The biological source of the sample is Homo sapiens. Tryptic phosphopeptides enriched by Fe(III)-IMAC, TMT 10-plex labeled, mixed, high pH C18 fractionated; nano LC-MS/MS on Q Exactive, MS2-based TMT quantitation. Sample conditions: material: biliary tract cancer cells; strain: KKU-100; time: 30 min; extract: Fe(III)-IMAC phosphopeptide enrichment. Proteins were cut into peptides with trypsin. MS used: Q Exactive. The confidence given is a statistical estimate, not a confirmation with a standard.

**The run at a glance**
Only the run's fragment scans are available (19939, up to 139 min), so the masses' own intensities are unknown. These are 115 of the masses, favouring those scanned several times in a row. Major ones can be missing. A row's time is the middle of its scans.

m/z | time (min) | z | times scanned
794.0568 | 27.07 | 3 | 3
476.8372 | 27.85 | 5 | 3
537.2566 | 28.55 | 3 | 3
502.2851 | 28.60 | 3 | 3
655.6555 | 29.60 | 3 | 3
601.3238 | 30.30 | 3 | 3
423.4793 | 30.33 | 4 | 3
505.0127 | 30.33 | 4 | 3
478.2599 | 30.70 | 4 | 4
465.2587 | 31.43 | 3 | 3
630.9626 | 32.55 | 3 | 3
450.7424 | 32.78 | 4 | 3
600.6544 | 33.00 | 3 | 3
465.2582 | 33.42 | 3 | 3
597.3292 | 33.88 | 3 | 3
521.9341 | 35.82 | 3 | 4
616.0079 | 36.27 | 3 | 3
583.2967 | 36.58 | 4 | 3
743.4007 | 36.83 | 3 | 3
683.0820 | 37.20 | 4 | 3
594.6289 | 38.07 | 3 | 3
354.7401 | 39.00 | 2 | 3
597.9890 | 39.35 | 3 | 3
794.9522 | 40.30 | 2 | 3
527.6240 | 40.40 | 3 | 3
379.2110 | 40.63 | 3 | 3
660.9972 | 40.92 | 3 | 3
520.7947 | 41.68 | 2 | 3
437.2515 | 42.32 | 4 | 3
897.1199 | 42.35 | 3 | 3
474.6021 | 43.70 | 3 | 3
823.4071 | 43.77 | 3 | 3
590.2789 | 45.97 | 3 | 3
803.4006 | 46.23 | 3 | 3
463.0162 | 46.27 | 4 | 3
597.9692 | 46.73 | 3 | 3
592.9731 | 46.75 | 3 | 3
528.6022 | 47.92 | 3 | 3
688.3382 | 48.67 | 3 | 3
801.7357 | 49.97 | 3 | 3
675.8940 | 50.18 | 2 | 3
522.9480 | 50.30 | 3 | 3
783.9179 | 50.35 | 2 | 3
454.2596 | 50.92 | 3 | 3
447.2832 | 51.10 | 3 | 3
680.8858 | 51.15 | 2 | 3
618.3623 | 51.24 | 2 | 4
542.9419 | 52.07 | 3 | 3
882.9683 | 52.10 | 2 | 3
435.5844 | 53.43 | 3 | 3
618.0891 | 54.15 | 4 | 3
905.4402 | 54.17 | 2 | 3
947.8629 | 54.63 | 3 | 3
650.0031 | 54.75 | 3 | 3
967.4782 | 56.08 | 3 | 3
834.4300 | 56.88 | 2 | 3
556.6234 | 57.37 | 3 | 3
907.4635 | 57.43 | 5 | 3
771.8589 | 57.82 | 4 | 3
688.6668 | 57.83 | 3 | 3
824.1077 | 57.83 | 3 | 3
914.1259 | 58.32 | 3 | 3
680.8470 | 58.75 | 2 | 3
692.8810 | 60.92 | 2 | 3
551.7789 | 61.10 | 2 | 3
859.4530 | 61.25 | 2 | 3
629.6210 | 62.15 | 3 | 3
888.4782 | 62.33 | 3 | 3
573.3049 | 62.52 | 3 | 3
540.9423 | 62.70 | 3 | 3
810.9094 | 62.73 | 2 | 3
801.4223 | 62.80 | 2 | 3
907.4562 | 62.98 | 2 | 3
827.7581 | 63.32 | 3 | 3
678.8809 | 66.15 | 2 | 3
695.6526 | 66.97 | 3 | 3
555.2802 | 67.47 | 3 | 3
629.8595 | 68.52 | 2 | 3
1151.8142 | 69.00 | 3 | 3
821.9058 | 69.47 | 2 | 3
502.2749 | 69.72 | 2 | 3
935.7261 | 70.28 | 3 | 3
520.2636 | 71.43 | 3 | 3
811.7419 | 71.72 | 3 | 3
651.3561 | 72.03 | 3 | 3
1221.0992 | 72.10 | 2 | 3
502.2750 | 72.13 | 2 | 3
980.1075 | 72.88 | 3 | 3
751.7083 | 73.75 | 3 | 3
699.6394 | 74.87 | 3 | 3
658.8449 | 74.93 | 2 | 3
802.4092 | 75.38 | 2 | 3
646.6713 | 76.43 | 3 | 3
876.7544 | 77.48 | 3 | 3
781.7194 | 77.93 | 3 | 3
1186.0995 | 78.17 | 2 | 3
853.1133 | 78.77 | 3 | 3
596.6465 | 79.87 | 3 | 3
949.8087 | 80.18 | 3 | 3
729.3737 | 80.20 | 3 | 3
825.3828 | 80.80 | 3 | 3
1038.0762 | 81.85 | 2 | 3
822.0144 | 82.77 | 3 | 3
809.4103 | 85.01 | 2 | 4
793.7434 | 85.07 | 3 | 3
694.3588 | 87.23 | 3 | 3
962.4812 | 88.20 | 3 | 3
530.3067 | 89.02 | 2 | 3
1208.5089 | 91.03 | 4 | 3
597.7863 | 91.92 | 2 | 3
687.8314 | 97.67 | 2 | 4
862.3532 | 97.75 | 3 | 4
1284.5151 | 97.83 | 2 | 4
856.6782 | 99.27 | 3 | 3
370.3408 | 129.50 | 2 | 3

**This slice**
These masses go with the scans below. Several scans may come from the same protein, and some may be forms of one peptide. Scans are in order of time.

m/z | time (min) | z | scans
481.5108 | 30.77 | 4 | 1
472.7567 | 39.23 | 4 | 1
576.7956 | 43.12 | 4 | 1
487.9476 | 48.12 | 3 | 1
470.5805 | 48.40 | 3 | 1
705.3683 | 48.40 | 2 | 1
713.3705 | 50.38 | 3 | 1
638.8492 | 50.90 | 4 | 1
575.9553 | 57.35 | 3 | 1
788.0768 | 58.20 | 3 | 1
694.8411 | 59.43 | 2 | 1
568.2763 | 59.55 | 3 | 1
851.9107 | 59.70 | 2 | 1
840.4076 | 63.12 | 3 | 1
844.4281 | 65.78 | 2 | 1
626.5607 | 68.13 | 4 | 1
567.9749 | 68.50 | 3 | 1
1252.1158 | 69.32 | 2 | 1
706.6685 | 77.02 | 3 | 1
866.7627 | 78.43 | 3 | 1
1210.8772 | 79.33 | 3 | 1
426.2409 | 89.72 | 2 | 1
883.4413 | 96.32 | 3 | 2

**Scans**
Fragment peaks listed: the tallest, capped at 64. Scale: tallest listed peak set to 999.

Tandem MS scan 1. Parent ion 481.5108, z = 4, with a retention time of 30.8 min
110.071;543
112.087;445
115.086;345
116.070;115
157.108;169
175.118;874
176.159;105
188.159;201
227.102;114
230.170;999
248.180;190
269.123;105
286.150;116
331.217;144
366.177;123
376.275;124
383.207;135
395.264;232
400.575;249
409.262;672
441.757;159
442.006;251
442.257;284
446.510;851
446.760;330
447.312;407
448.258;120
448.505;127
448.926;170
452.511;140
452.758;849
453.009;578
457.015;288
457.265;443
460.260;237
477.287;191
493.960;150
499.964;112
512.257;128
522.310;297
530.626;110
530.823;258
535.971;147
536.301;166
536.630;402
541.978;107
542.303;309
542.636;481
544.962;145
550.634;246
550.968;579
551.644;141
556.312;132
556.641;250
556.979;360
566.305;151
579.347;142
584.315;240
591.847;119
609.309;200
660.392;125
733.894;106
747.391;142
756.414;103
Matches:
1. (+229.16)-TEK(+229.16)PERPS(+79.97)RER (prob. 0.95)
Protein: Kinesin-like protein KIF23 (KIF23, Q02241)
Annotated peaks: imm(R-NH3) 112.087, y1-H2O 157.108, y1 175.118, cleaved tag 230.170, y2-H2O 286.150, b1 331.217, b6+++ 400.575, b3++ 409.262, parent-H3PO4++++ 457.015, parent-H3PO4++++ iso1 457.265, b2 460.260, b5++ 522.310, b6-NH3++ 591.847

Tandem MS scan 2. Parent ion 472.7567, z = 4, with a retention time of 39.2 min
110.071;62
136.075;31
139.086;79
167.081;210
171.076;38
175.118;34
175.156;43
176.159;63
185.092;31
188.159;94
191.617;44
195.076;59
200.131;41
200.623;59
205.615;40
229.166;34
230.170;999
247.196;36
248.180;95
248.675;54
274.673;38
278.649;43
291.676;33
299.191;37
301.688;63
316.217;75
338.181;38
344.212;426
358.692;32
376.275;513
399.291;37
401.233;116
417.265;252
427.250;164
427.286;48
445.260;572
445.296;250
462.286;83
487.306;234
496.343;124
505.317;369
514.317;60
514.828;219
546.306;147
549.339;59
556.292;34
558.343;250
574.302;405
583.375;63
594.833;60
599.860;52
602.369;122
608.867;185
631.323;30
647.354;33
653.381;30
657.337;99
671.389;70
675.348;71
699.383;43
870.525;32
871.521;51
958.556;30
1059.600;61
Matches:
1. (+229.16)-NTETSK(+229.16)S(+79.97)PEK(+229.16) (prob. 0.98)
Protein: AP-3 complex subunit delta-1 (AP3D1, O14617)
Annotated peaks: cleaved tag 230.170, y3++ 301.688, a1 316.217, b1 344.212, y1 376.275, a2 417.265, b2-H2O 427.250, SK(+229.16)-H2O internal 427.286, b2 445.260, SK(+229.16) internal 445.296, y2-H2O 487.306, y2 505.317, y5-H3PO4++ 514.828, a3 546.306, b3-H2O 556.292, y6-H3PO4++ 558.343, b3 574.302, b7-H3PO4++ 594.833, y3 602.369, y7-H3PO4++ 608.867, a4 647.354, b4-H2O 657.337, y4-H3PO4 671.389, b4 675.348

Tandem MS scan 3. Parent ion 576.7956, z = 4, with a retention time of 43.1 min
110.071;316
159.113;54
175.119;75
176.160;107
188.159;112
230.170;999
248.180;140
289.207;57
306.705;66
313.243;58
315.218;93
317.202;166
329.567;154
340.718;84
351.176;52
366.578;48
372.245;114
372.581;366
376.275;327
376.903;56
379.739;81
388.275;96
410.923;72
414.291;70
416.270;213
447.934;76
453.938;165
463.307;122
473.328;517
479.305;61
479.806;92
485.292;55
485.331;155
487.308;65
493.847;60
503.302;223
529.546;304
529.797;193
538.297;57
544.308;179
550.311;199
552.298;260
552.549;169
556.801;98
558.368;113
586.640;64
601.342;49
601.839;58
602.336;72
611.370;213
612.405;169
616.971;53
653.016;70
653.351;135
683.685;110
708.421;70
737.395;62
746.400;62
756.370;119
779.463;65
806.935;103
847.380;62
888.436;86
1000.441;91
Matches:
1. (+229.16)-SVSC(+57.02)S(+79.97)DEDEK(+229.16)PRK(+229.16) (prob. 0.90)
2. (+229.16)-SVS(+79.97)C(+57.02)SDEDEK(+229.16)PRK(+229.16) (prob. 0.05)
These differ only in where the modification sits.
Protein: BRCA2-interacting transcriptional repressor EMSY (EMSY, Q7Z589)
Annotated peaks, taking the likeliest candidate: cleaved tag 230.170, a1 289.207, y3-NH3++ 306.705, y3++ 315.218, b1 317.202, y4+++ 329.567, y5+++ 372.581, y1 376.275, a2 388.275, y6+++ 410.923, b2 416.270, y7+++ 453.938, b3-H2O 485.292, y4-NH3++ 485.331, y4++ 493.847, b3 503.302, parent-H3PO4++++ 552.298, parent-H3PO4++++ iso1 552.549, y5++ 558.368, DEK(+229.16) internal 602.336, y3-NH3 612.405, b6-H3PO4 847.380

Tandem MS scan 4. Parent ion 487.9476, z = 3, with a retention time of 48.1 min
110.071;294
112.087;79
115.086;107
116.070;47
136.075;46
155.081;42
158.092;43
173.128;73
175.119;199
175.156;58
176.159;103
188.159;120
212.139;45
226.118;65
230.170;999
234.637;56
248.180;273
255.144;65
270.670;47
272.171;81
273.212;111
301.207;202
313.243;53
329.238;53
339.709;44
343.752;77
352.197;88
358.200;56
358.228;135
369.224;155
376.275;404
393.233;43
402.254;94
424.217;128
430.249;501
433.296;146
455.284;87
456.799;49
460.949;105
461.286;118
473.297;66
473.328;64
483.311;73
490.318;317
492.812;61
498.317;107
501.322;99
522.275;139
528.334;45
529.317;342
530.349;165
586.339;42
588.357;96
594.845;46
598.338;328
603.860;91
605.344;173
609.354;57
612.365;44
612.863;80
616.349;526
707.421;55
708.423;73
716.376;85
Matches:
1. (+229.16)-IGTDIQDNK(+229.16) (prob. 0.85)
Protein: Farnesyl pyrophosphate synthase (FDPS, P14324)
Annotated peaks: cleaved tag 230.170, y4-H2O++ 358.200, y1 376.275, a3 473.328, b3-H2O 483.311, y2 490.318, b3 501.322, a4 588.357, b4-H2O 598.338, y3 605.344, b4 616.349, y4-NH3 716.376

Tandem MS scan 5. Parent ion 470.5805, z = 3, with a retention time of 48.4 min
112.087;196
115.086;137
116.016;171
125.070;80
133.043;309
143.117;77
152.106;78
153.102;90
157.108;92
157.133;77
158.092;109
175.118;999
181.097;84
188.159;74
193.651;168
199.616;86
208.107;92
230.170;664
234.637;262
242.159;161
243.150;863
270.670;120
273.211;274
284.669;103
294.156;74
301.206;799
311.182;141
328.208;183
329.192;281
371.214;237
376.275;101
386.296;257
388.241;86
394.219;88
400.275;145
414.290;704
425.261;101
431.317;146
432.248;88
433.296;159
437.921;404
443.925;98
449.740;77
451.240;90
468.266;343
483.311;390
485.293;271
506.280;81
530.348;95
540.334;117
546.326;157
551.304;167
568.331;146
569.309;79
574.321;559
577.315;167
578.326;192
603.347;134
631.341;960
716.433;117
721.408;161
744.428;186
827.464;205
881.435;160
Matches:
1. (+229.16)-AIC(+57.02)GLT(+79.97)PGRR (prob. 0.99)
Protein: Kinesin-like protein KIF23 (KIF23, Q02241)
Annotated peaks: imm(R-NH3) 112.087, imm(C(cam)) 133.043, y1-H2O 157.108, y1-NH3 158.092, y1 175.118, cleaved tag 230.170, y4-NH3++ 234.637, y4++ 243.150, a1 273.211, y5-H3PO4++ 284.669, b1 301.206, PGR internal 311.182, y3-NH3 371.214, a2 386.296, y3 388.241, b2 414.290, parent-H3PO4+++ 437.921, y8-H3PO4++ 449.740, y4-NH3 468.266, y4 485.293, y9-H3PO4++ 506.280, a3 546.326, y5-H3PO4 568.331, b3 574.321, a4 603.347, b4 631.341, a5 716.433, b5 744.428, b6-H3PO4 827.464

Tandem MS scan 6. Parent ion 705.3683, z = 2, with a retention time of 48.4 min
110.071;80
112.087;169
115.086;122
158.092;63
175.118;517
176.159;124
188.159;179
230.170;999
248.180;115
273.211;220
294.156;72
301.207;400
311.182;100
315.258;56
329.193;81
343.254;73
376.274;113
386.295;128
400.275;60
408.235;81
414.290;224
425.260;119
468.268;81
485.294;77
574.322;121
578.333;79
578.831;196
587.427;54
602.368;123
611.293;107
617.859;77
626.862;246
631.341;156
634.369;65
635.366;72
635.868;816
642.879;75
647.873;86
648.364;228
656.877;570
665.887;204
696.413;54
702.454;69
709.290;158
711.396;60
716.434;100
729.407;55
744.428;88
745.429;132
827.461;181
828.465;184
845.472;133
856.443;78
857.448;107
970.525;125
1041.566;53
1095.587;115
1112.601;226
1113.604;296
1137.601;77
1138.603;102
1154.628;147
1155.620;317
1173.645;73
The same neutral mass as scan 5, in a different charge state and at about the same time. Recurring here: that scan's b1, b2, b3, b4, b5, y1 and y4.
Matches:
1. (+229.16)-AIC(+57.02)GLT(+79.97)PGRR (prob. 0.99)
Protein: Kinesin-like protein KIF23 (KIF23, Q02241)
Annotated peaks: imm(R-NH3) 112.087, y1-NH3 158.092, y1 175.118, cleaved tag 230.170, a1 273.211, b1 301.207, PGR internal 311.182, a2 386.295, b2 414.290, y4-NH3 468.268, y4 485.294, b3 574.322, b4 631.341, a5 716.434, b5 744.428, b6-H3PO4 827.461, b6-H3PO4 iso1 828.465

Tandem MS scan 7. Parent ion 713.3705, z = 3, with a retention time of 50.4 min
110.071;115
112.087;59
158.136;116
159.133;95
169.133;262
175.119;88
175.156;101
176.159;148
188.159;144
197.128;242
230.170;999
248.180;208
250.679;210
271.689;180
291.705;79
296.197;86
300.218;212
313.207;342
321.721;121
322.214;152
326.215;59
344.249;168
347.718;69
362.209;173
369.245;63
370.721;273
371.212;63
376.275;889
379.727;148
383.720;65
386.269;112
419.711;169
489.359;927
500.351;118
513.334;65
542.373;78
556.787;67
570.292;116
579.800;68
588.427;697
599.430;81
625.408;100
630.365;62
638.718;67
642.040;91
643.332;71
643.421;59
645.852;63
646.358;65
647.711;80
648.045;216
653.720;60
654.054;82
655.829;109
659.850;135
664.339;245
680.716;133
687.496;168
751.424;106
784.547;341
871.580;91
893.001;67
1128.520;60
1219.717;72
Matches:
1. (+229.16)-RRTNSSSS(+79.97)S(+79.97)PVVLK(+229.16) at M+2 (prob. 0.15)
2. (+229.16)-RRTNSSS(+79.97)S(+79.97)SPVVLK(+229.16) at M+2 (prob. 0.10)
3. (+229.16)-RRTNSSS(+79.97)SS(+79.97)PVVLK(+229.16) at M+2 (prob. 0.10)
4. (+229.16)-RRTNSS(+79.97)SS(+79.97)SPVVLK(+229.16) at M+2 (prob. 0.05)
These differ only in where the modification sits.
Protein: BRCA2-interacting transcriptional repressor EMSY (EMSY, Q7Z589), if the peptide is right
Annotated peaks, taking the likeliest candidate: imm(R-NH3) 112.087, PV-CO internal 169.133, PV internal 197.128, cleaved tag 230.170, b2++ 271.689, PVV internal 296.197, b3-H2O++ 313.207, b3++ 322.214, y4++ 344.249, b4-NH3++ 370.721, y1 376.275, b1 386.269, y2 489.359, b2 542.373, y3 588.427, b3-H2O 625.408, b3 643.421, y4 687.496, y5 784.547

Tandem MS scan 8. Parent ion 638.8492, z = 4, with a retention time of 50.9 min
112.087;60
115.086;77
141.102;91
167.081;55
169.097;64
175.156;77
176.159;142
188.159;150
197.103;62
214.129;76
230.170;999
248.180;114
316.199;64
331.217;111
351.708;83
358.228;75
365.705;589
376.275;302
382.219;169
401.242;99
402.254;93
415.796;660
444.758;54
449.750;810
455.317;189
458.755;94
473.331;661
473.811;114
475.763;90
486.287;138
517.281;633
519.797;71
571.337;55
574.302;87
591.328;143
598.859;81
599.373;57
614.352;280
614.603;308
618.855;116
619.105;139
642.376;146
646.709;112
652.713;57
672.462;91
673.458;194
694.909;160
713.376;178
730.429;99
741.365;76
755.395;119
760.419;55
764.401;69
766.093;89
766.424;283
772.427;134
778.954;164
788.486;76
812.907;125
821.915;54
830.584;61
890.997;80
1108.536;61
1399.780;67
Matches:
1. (+229.16)-TADGRVS(+79.97)PAGGTLDDK(+229.16)PK(+229.16) (prob. 0.99)
Protein: HMG box transcription factor BBX (BBX, Q8WY36)
Annotated peaks: imm(R-NH3) 112.087, PA-CO internal 141.102, PA internal 169.097, GR internal 214.129, cleaved tag 230.170, b1 331.217, b5++ 365.705, y1 376.275, b2 402.254, y3++ 415.796, b7-H3PO4++ 449.750, y2-H2O 455.317, y2 473.331, b3 517.281, b4 574.302, parent-H3PO4++++ 614.352, parent-H3PO4++++ iso1 614.603, y9++ 694.909, b5-NH3 713.376, y10++ 730.429, b14-H3PO4++ 755.395, y11++ 778.954, b15-H3PO4++ 812.907, y3 830.584

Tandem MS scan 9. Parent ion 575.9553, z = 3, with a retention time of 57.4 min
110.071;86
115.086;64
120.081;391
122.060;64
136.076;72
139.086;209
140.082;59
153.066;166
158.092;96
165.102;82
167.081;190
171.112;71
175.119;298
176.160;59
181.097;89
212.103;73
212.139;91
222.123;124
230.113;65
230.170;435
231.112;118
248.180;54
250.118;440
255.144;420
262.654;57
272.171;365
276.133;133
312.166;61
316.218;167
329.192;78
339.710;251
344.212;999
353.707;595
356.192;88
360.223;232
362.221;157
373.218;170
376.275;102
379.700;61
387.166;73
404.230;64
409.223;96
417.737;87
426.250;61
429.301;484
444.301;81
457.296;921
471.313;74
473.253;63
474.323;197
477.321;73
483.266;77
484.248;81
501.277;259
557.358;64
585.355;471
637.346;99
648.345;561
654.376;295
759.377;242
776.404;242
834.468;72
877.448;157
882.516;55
Matches:
1. (+229.16)-NLQS(+79.97)PTQFQTPR (prob. 0.98)
Protein: Serine/threonine-protein kinase ULK1 (ULK1, O75385)
Annotated peaks: imm(F) 120.081, y1-NH3 158.092, y1 175.119, TQ-H2O internal 212.103, TQ internal 230.113, cleaved tag 230.170, y2-NH3 255.144, y2 272.171, QF internal 276.133, a1 316.218, b1 344.212, y3-NH3 356.192, y3 373.218, y6-H2O++ 379.700, a2 429.301, b2 457.296, y4-H2O 483.266, y4-NH3 484.248, y4 501.277, a3 557.358, b3 585.355, y5 648.345, b4-H3PO4 654.376, y6-NH3 759.377, y6 776.404, y7 877.448

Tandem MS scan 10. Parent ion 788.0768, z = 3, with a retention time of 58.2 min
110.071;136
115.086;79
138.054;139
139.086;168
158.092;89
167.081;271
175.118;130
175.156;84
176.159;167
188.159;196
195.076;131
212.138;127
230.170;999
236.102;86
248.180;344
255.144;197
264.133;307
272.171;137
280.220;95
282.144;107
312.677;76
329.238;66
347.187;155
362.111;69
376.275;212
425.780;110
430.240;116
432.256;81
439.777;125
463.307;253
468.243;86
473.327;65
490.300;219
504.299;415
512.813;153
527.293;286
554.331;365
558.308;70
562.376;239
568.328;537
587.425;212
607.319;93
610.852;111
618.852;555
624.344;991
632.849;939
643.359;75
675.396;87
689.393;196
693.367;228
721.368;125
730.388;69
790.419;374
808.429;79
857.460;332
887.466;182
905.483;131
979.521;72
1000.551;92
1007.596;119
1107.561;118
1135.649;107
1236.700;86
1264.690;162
Matches:
1. (+229.16)-K(+229.16)YQEQELPPS(+79.97)PPSAPR (prob. 0.99)
Protein: Ras-related protein R-Ras (RRAS, P10301)
Annotated peaks: y1-NH3 158.092, y1 175.118, cleaved tag 230.170, y2-NH3 255.144, PPS-H2O internal 264.133, y2 272.171, PPS internal 282.144, y6++ 312.677, y7-H3PO4++ 347.187, PPS(+79.97) internal 362.111, y4 430.240, b3++ 439.777, QELP internal 468.243, b4++ 504.299, y5 527.293, b5++ 568.328, b1 587.425, y6-NH3 607.319, y6 624.344, b6++ 632.849, b7++ 689.393, y7-H3PO4 693.367, y8-H3PO4 790.419, y9-H3PO4 887.466, y10-H3PO4 1000.551, b4 1007.596, b5 1135.649, a6 1236.700, b6 1264.690

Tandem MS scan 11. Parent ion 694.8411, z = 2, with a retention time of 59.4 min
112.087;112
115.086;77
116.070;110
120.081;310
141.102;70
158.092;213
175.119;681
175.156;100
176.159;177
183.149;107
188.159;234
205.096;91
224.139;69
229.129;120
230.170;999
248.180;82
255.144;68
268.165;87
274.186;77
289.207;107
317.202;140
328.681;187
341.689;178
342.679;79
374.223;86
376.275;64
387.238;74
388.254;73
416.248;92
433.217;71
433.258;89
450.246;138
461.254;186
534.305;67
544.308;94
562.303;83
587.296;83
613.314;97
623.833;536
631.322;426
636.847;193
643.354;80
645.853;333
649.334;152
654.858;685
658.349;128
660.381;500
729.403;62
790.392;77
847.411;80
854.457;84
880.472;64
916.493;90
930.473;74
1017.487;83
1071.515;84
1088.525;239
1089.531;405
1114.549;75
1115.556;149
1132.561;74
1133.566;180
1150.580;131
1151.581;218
Matches:
1. (+229.16)-SGSTS(+79.97)PLGFAR (prob. 0.99)
Protein: Serine/threonine-protein kinase ULK1 (ULK1, O75385)
Annotated peaks: imm(R-NH3) 112.087, imm(F) 120.081, y1-NH3 158.092, y1 175.119, y2-NH3 229.129, cleaved tag 230.170, PLG internal 268.165, a1 289.207, b1 317.202, b2 374.223, y4-NH3 433.217, a3 433.258, y4 450.246, b3 461.254, a4 534.305, b4 562.303, b5-H3PO4 631.322, y6-NH3 643.354, parent-H3PO4++ 645.853, y6 660.381, y7-H3PO4 729.403

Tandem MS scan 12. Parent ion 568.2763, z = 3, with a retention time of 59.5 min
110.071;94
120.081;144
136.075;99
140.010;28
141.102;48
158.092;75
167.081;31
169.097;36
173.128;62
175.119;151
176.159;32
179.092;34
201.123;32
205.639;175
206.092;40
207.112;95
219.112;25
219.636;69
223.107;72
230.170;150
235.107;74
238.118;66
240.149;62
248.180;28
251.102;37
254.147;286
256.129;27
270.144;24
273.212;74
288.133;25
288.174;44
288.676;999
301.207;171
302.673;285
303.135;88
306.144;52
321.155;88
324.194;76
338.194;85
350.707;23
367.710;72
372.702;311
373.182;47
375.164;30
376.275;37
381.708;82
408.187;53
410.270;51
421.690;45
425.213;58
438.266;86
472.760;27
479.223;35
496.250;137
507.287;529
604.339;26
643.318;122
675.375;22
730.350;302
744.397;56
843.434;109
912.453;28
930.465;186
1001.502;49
Matches:
1. (+229.16)-AHS(+79.97)PASLSFASYR (prob. 0.99)
Protein: Protein mono-ADP-ribosyltransferase PARP4 (PARP4, Q9UKK3)
Annotated peaks: imm(H) 110.071, imm(F) 120.081, imm(Y) 136.075, PA-CO internal 141.102, y1-NH3 158.092, PA internal 169.097, SL-CO internal 173.128, y1 175.119, SL internal 201.123, SF-CO internal 207.112, FA internal 219.112, b2++ 219.636, SY-CO internal 223.107, cleaved tag 230.170, SF internal 235.107, PAS-H2O internal 238.118, SY internal 251.102, b3-H3PO4++ 254.147, PAS internal 256.129, a1 273.212, SFA-H2O internal 288.133, b1 301.207, b4-H3PO4++ 302.673, b3++ 303.135, SFA internal 306.144, y2-NH3 321.155, b5-H3PO4++ 338.194, b6-H3PO4++ 381.708, y3-NH3 408.187, a2 410.270, b6-H2O++ 421.690, y3 425.213, b2 438.266, y4-NH3 479.223, y4 496.250, b3-H3PO4 507.287, b4-H3PO4 604.339, y5 643.318, b5-H3PO4 675.375, y6 730.350, y7 843.434, y8-H2O 912.453, y8 930.465, y9 1001.502

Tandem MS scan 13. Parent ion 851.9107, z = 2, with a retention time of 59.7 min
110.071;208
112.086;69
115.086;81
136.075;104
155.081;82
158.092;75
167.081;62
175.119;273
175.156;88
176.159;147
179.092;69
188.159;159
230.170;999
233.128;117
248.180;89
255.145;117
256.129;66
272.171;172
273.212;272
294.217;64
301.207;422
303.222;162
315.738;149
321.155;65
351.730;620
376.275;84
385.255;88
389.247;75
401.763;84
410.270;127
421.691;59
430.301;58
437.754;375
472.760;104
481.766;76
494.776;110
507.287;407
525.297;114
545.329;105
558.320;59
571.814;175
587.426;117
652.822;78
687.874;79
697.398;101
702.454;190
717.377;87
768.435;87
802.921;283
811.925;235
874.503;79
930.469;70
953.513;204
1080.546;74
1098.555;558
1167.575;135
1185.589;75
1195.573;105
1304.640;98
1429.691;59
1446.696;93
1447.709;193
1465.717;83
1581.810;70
Same neutral mass as scan 12, in a different charge state and at about the same time. Recurring here: that scan's b1, y1 and y8.
Matches:
1. (+229.16)-AHS(+79.97)PASLSFASYR (prob. 0.99)
Protein: Protein mono-ADP-ribosyltransferase PARP4 (PARP4, Q9UKK3)
Annotated peaks: imm(H) 110.071, imm(R-NH3) 112.086, imm(Y) 136.075, y1-NH3 158.092, y1 175.119, cleaved tag 230.170, PAS internal 256.129, a1 273.212, b1 301.207, y2-NH3 321.155, a2 410.270, b6-H2O++ 421.691, b8-H3PO4++ 481.766, b3-H3PO4 507.287, y12-H3PO4++ 652.822, parent-H3PO4++ 802.921, y8 930.469, y10-H2O 1080.546, y10 1098.555, y11-H3PO4 1167.575, y12-H3PO4 1304.640

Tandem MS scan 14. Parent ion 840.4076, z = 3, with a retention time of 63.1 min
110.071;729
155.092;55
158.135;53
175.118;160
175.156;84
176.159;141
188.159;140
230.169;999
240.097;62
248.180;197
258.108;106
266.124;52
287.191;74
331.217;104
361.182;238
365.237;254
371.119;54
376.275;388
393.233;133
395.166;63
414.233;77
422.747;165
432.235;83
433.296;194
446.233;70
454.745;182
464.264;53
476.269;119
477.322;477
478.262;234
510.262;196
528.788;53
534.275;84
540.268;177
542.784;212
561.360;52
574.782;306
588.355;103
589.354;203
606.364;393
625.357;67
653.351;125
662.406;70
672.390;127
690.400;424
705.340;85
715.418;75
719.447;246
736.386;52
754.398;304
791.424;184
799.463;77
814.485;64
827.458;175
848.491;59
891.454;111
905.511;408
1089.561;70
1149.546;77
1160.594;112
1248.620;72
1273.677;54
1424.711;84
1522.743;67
Matches:
1. (+229.16)-YM(+15.99)LTHQELAS(+79.97)DGEIETK(+229.16) (prob. 0.99)
Protein: Kinesin-like protein KIF23 (KIF23, Q02241)
Annotated peaks: imm(H) 110.071, cleaved tag 230.169, QE-H2O internal 240.097, QE internal 258.108, HQ internal 266.124, a1 365.237, y1 376.275, b1 393.233, HQE internal 395.166, b5++ 446.233, b2-CH4SO 476.269, y2 477.322, b6++ 510.262, b2 540.268, b7++ 574.782, y3-H2O 588.355, b3-CH4SO 589.354, y3 606.364, a3 625.357, b3 653.351, b4-CH4SO 690.400, y4 719.447, b4-H2O 736.386, b4 754.398, b5-CH4SO 827.458, y5 848.491, b5 891.454, y6 905.511, y8-H3PO4 1089.561, y9-H3PO4 1160.594, y10-H3PO4 1273.677

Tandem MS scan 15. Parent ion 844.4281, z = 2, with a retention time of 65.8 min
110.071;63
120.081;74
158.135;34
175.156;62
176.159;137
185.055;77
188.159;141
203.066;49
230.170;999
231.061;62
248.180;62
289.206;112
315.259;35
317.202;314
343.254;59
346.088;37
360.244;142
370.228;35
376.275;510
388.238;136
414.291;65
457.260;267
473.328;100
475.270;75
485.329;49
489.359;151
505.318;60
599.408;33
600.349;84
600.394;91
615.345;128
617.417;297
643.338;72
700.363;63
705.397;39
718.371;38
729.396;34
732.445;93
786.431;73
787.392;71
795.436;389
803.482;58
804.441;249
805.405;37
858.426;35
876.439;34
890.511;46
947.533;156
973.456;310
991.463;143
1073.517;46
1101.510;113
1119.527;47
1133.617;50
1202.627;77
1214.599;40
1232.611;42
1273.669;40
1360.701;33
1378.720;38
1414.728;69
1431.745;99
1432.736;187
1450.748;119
Matches:
1. (+229.16)-SAS(+79.97)WGSADQLK(+229.16) (prob. 0.99)
Protein: Glucocorticoid-induced transcript 1 protein (GLCCI1, Q86VQ1)
Annotated peaks: cleaved tag 230.170, a1 289.206, b1 317.202, a2 360.244, b2-H2O 370.228, y1 376.275, b2 388.238, b3-H3PO4 457.260, y2 489.359, y3-H2O 599.408, y3-NH3 600.394, y3 617.417, b4-H3PO4 643.338, b5-H3PO4 700.363, y4 732.445, b6-H3PO4 787.392, parent-H3PO4++ 795.436, y5 803.482, b7-H3PO4 858.426, y6 890.511, y7 947.533, b8-H3PO4 973.456, b9-H3PO4 1101.510, y8 1133.617, y9-H3PO4 1202.627, b10-H3PO4 1214.599, y10-H3PO4 1273.669

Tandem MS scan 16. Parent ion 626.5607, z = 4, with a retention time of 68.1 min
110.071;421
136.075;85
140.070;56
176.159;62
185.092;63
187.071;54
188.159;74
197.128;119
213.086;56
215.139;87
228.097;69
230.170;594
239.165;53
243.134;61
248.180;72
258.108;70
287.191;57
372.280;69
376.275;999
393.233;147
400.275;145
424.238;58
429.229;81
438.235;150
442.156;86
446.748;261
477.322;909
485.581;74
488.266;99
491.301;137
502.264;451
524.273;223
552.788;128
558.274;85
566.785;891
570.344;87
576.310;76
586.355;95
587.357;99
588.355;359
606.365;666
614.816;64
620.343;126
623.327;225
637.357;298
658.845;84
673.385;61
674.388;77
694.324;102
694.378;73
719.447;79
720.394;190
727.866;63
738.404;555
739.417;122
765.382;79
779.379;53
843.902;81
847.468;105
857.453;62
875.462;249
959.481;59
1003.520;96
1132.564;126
Against scan 14, this peptide measures about 15.99 Da lighter. The peaks in common include scan 14's b1, y1, y2, y3 and y4. Shifted by that mass, divided by the ion's charge: scan 14's b2 to 524.273, b3 to 637.357, b4 to 738.404, b5 to 875.462, b5++ to 438.235.
Matches:
1. (+229.16)-YMLTHQELAS(+79.97)DGEIETK(+229.16) (prob. 0.99)
Protein: Kinesin-like protein KIF23 (KIF23, Q02241)
Annotated peaks: imm(H) 110.071, imm(Y) 136.075, GE internal 187.071, LT-H2O internal 197.128, LT internal 215.139, cleaved tag 230.170, y2++ 239.165, EL internal 243.134, QE internal 258.108, y1 376.275, b1 393.233, b5-H2O++ 429.229, b5++ 438.235, y2 477.322, b6++ 502.264, b2 524.273, b7-NH3++ 558.274, b7++ 566.785, y3-H2O 588.355, y3 606.365, b8-NH3++ 614.816, b8++ 623.327, b3 637.357, b9++ 658.845, y4 719.447, b4-H2O 720.394, b4 738.404, b12-H3PO4++ 779.379, b13-H3PO4++ 843.902, a5 847.468, b5-H2O 857.453, b5 875.462, b6 1003.520, b7 1132.564

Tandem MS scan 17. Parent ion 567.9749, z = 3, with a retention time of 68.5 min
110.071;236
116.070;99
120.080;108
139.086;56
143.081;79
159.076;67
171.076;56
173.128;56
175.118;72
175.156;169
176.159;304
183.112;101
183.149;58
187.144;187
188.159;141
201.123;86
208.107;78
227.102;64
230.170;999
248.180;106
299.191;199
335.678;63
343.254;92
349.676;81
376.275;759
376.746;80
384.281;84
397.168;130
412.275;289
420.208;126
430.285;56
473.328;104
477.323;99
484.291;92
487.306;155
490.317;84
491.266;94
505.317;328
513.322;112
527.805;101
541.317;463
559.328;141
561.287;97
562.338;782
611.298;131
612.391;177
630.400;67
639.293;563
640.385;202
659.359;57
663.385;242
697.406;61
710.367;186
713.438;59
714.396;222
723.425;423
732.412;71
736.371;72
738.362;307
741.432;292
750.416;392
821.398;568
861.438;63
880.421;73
Matches:
1. (+229.16)-S(+79.97)LEVTISTGEK(+229.16) (prob. 0.99)
Protein: Pyrin (MEFV, O15553)
Annotated peaks: TG internal 159.076, VT-CO internal 173.128, VT-H2O internal 183.112, VT internal 201.123, cleaved tag 230.170, y1 376.275, b1 397.168, b2-H3PO4 412.275, y2-H2O 487.306, y2 505.317, b3-H3PO4 541.317, y3 562.338, a3 611.298, b3 639.293, b4-H3PO4 640.385, y4 663.385, a4 710.367, y5-H2O 732.412, b4 738.362, b5-H3PO4 741.432, y5 750.416, b5-H2O 821.398

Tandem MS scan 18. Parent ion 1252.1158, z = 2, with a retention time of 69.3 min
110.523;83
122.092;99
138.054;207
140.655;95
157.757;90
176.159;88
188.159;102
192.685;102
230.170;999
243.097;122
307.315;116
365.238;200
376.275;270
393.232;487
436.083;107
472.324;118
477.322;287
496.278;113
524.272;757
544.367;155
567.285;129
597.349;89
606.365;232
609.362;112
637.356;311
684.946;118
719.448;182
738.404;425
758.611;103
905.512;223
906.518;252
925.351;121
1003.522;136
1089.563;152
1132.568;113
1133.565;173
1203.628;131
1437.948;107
The same neutral mass as scan 16, in a different charge state. The peaks in common include scan 16's b3, b4, b6, b7, y1, y2, y3 and y4.
Matches:
1. (+229.16)-YMLTHQELAS(+79.97)DGEIETK(+229.16) (prob. 0.99)
Protein: Kinesin-like protein KIF23 (KIF23, Q02241)
Annotated peaks: cleaved tag 230.170, a1 365.238, y1 376.275, b1 393.232, y2 477.322, a2 496.278, b2 524.272, y3 606.365, a3 609.362, b3 637.356, y4 719.448, b4 738.404, y6 905.512, y6 iso1 906.518, b6 1003.522, y8-H3PO4 1089.563, b7 1132.568

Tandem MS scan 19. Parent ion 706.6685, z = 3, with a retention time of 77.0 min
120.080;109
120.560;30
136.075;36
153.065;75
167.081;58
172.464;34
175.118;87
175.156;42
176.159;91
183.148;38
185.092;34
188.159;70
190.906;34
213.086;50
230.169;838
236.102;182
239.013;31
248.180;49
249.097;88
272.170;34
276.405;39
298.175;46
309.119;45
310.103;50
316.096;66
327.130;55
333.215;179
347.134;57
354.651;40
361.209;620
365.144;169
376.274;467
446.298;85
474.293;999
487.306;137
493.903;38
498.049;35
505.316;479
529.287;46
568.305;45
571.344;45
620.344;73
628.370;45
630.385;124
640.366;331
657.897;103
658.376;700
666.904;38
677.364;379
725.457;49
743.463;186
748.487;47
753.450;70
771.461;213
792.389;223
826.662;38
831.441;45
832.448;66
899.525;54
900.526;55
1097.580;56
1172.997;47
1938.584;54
Matches:
1. (+229.16)-MLPSLQES(+79.97)MDGDEK(+229.16) (prob. 0.99)
Protein: Protein Njmu-R1 (C17orf75, Q9HAS0)
Annotated peaks: PS-H2O internal 167.081, PS internal 185.092, cleaved tag 230.169, LPS internal 298.175, a1 333.215, b1 361.209, y1 376.274, a2 446.298, b2 474.293, y2-H2O 487.306, y2 505.316, b3 571.344, y3 620.344, a4 630.385, b4-H2O 640.366, b4 658.376, y4 677.364, a5 743.463, b5-H2O 753.450, b5 771.461, y5 792.389, b6 899.525, b6 iso1 900.526, b8-H3PO4 1097.580

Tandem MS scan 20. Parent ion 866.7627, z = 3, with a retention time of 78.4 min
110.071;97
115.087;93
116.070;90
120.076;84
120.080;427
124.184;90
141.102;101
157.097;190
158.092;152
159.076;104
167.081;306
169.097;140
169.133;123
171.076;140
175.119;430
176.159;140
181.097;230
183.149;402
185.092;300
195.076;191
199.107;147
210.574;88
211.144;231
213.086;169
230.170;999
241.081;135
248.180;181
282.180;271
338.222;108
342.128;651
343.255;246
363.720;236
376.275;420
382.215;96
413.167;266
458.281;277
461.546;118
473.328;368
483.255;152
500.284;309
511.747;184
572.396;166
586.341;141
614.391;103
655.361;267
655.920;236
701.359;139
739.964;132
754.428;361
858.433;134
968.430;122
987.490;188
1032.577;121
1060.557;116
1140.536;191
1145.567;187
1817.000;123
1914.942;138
Matches: not identified

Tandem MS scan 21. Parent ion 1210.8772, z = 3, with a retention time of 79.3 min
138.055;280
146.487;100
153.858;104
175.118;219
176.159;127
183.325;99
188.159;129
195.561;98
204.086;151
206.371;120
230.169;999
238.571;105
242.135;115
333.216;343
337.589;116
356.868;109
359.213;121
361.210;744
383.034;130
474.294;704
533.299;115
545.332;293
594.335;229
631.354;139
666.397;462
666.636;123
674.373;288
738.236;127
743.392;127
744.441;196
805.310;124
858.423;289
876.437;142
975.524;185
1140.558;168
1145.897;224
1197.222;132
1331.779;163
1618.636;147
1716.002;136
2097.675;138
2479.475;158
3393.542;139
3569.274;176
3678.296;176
Matches:
1. (+229.16)-MLAESDES(+79.97)GDEESVS(+79.97)QTDK(+229.16)TELQNTLR (prob. 0.25)
2. (+229.16)-MLAESDES(+79.97)GDEES(+79.97)VSQTDK(+229.16)TELQNTLR (prob. 0.25)
3. (+229.16)-MLAESDES(+79.97)GDEESVSQT(+79.97)DK(+229.16)TELQNTLR (prob. 0.10)
4. (+229.16)-MLAESDESGDEES(+79.97)VS(+79.97)QTDK(+229.16)TELQNTLR (prob. 0.05)
These differ only in where the modification sits.
Protein: Oxysterol-binding protein 1 (OSBP, P22059), if the peptide is right
Annotated peaks, taking the likeliest candidate: y1 175.118, cleaved tag 230.169, a1 333.216, b1 361.210, b2 474.294, b3 545.332, y5 631.354, y9++ 666.397, b4 674.373, b5-H2O 743.392, y6 744.441, b6-H2O 858.423, b6 876.437, y9 1331.779

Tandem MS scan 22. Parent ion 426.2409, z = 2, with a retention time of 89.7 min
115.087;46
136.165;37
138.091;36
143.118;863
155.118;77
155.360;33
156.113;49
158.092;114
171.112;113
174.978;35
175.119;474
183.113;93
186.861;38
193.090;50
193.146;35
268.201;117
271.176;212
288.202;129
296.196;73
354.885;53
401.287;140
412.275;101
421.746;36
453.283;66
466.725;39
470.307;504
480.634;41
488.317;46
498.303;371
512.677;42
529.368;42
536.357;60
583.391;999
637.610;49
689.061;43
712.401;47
Matches:
1. (+42.01)-PHSVTLR (prob. 0.75)
Protein: PDZ and LIM domain protein 4 (PDLIM4, P50479), if the peptide is right
Annotated peaks: y1-NH3 158.092, y1 175.119, y2-NH3 271.176, y2 288.202, y4-H2O 470.307, y4 488.317, y6 712.401

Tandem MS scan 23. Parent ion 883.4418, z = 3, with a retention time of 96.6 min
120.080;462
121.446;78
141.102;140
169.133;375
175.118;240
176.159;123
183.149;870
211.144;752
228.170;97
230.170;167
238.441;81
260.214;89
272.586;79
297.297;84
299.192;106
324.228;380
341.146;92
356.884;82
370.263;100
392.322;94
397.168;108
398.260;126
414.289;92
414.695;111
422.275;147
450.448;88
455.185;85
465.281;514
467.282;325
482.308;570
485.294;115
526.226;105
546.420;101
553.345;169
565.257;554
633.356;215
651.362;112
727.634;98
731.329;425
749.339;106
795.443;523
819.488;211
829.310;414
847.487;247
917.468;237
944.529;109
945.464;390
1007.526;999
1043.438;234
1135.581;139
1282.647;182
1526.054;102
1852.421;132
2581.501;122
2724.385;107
Matches:
1. (+229.16)-S(+79.97)VS(+79.97)PSPVPLLFQPDQNAPPIR (prob. 0.95)
2. (+229.16)-S(+79.97)VSPS(+79.97)PVPLLFQPDQNAPPIR (prob. 0.05)
These differ only in where the modification sits.
Protein: a variant or close relative of Kinesin-like protein KIF23 (KIF23, Q02241)
Annotated peaks, taking the likeliest candidate: imm(F) 120.080, y1 175.118, PL-CO internal 183.149, PL internal 211.144, cleaved tag 230.170, PLL internal 324.228, QPD internal 341.146, b1 397.168, b2-H3PO4 398.260, PDQN internal 455.185, y4-NH3 465.281, y4 482.308, PDQNA internal 526.226, y5 553.345, b3-H3PO4 565.257, b5-H3PO4 749.339, y7 795.443, b5-H2O 829.310, b7-H3PO4 945.464, y9 1007.526, b7 1043.438, y10 1135.581, y11 1282.647

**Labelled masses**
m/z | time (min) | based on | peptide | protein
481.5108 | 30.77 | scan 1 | (+229.16)-TEK(+229.16)PERPS(+79.97)RER | KIF23
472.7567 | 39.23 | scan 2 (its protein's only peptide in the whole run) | (+229.16)-NTETSK(+229.16)S(+79.97)PEK(+229.16) | AP3D1 (rests on one peptide)
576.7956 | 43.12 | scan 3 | (+229.16)-SVSC(+57.02)S(+79.97)DEDEK(+229.16)PRK(+229.16) (site uncertain) | EMSY
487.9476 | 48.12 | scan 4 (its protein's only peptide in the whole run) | (+229.16)-IGTDIQDNK(+229.16) | FDPS (rests on one peptide)
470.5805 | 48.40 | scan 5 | (+229.16)-AIC(+57.02)GLT(+79.97)PGRR | KIF23
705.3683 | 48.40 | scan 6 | (+229.16)-AIC(+57.02)GLT(+79.97)PGRR | KIF23
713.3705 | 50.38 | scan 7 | (+229.16)-RRTNSSSS(+79.97)S(+79.97)PVVLK(+229.16) at M+2 (only a guess) | EMSY, if the peptide is right
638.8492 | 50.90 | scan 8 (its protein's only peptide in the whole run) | (+229.16)-TADGRVS(+79.97)PAGGTLDDK(+229.16)PK(+229.16) | BBX (rests on one peptide)
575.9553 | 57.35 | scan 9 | (+229.16)-NLQS(+79.97)PTQFQTPR | ULK1
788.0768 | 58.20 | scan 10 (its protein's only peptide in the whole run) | (+229.16)-K(+229.16)YQEQELPPS(+79.97)PPSAPR | RRAS (rests on one peptide)
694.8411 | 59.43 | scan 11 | (+229.16)-SGSTS(+79.97)PLGFAR | ULK1
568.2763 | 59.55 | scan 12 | (+229.16)-AHS(+79.97)PASLSFASYR | PARP4
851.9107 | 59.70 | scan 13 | (+229.16)-AHS(+79.97)PASLSFASYR | PARP4
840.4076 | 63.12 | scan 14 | (+229.16)-YM(+15.99)LTHQELAS(+79.97)DGEIETK(+229.16) | KIF23
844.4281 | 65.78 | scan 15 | (+229.16)-SAS(+79.97)WGSADQLK(+229.16) | GLCCI1
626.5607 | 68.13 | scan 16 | (+229.16)-YMLTHQELAS(+79.97)DGEIETK(+229.16) | KIF23
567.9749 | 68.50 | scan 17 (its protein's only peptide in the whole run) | (+229.16)-S(+79.97)LEVTISTGEK(+229.16) | MEFV (rests on one peptide)
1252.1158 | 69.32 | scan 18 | (+229.16)-YMLTHQELAS(+79.97)DGEIETK(+229.16) | KIF23
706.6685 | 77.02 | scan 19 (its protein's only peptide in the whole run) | (+229.16)-MLPSLQES(+79.97)MDGDEK(+229.16) | C17orf75 (rests on one peptide)
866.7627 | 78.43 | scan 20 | unknown | -
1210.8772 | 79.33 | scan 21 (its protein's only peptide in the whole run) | (+229.16)-MLAESDES(+79.97)GDEESVS(+79.97)QTDK(+229.16)TELQNTLR (only a guess) | OSBP, if the peptide is right (rests on one peptide)
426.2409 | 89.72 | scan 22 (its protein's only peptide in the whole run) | (+42.01)-PHSVTLR (uncertain) | PDLIM4, if the peptide is right (rests on one peptide)
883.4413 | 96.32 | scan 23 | (+229.16)-S(+79.97)VS(+79.97)PSPVPLLFQPDQNAPPIR (site uncertain) | a variant or close relative of KIF23

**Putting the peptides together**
- Scans 1, 5, 6, 14, 16, 18 and 23: 4 peptides of Kinesin-like protein KIF23 (KIF23, Q02241) or of its close relatives.
- Scans 9 and 11: 2 peptides of Serine/threonine-protein kinase ULK1 (ULK1, O75385). These scans cover residues 447-458 and 465-475 of its 1050 residues.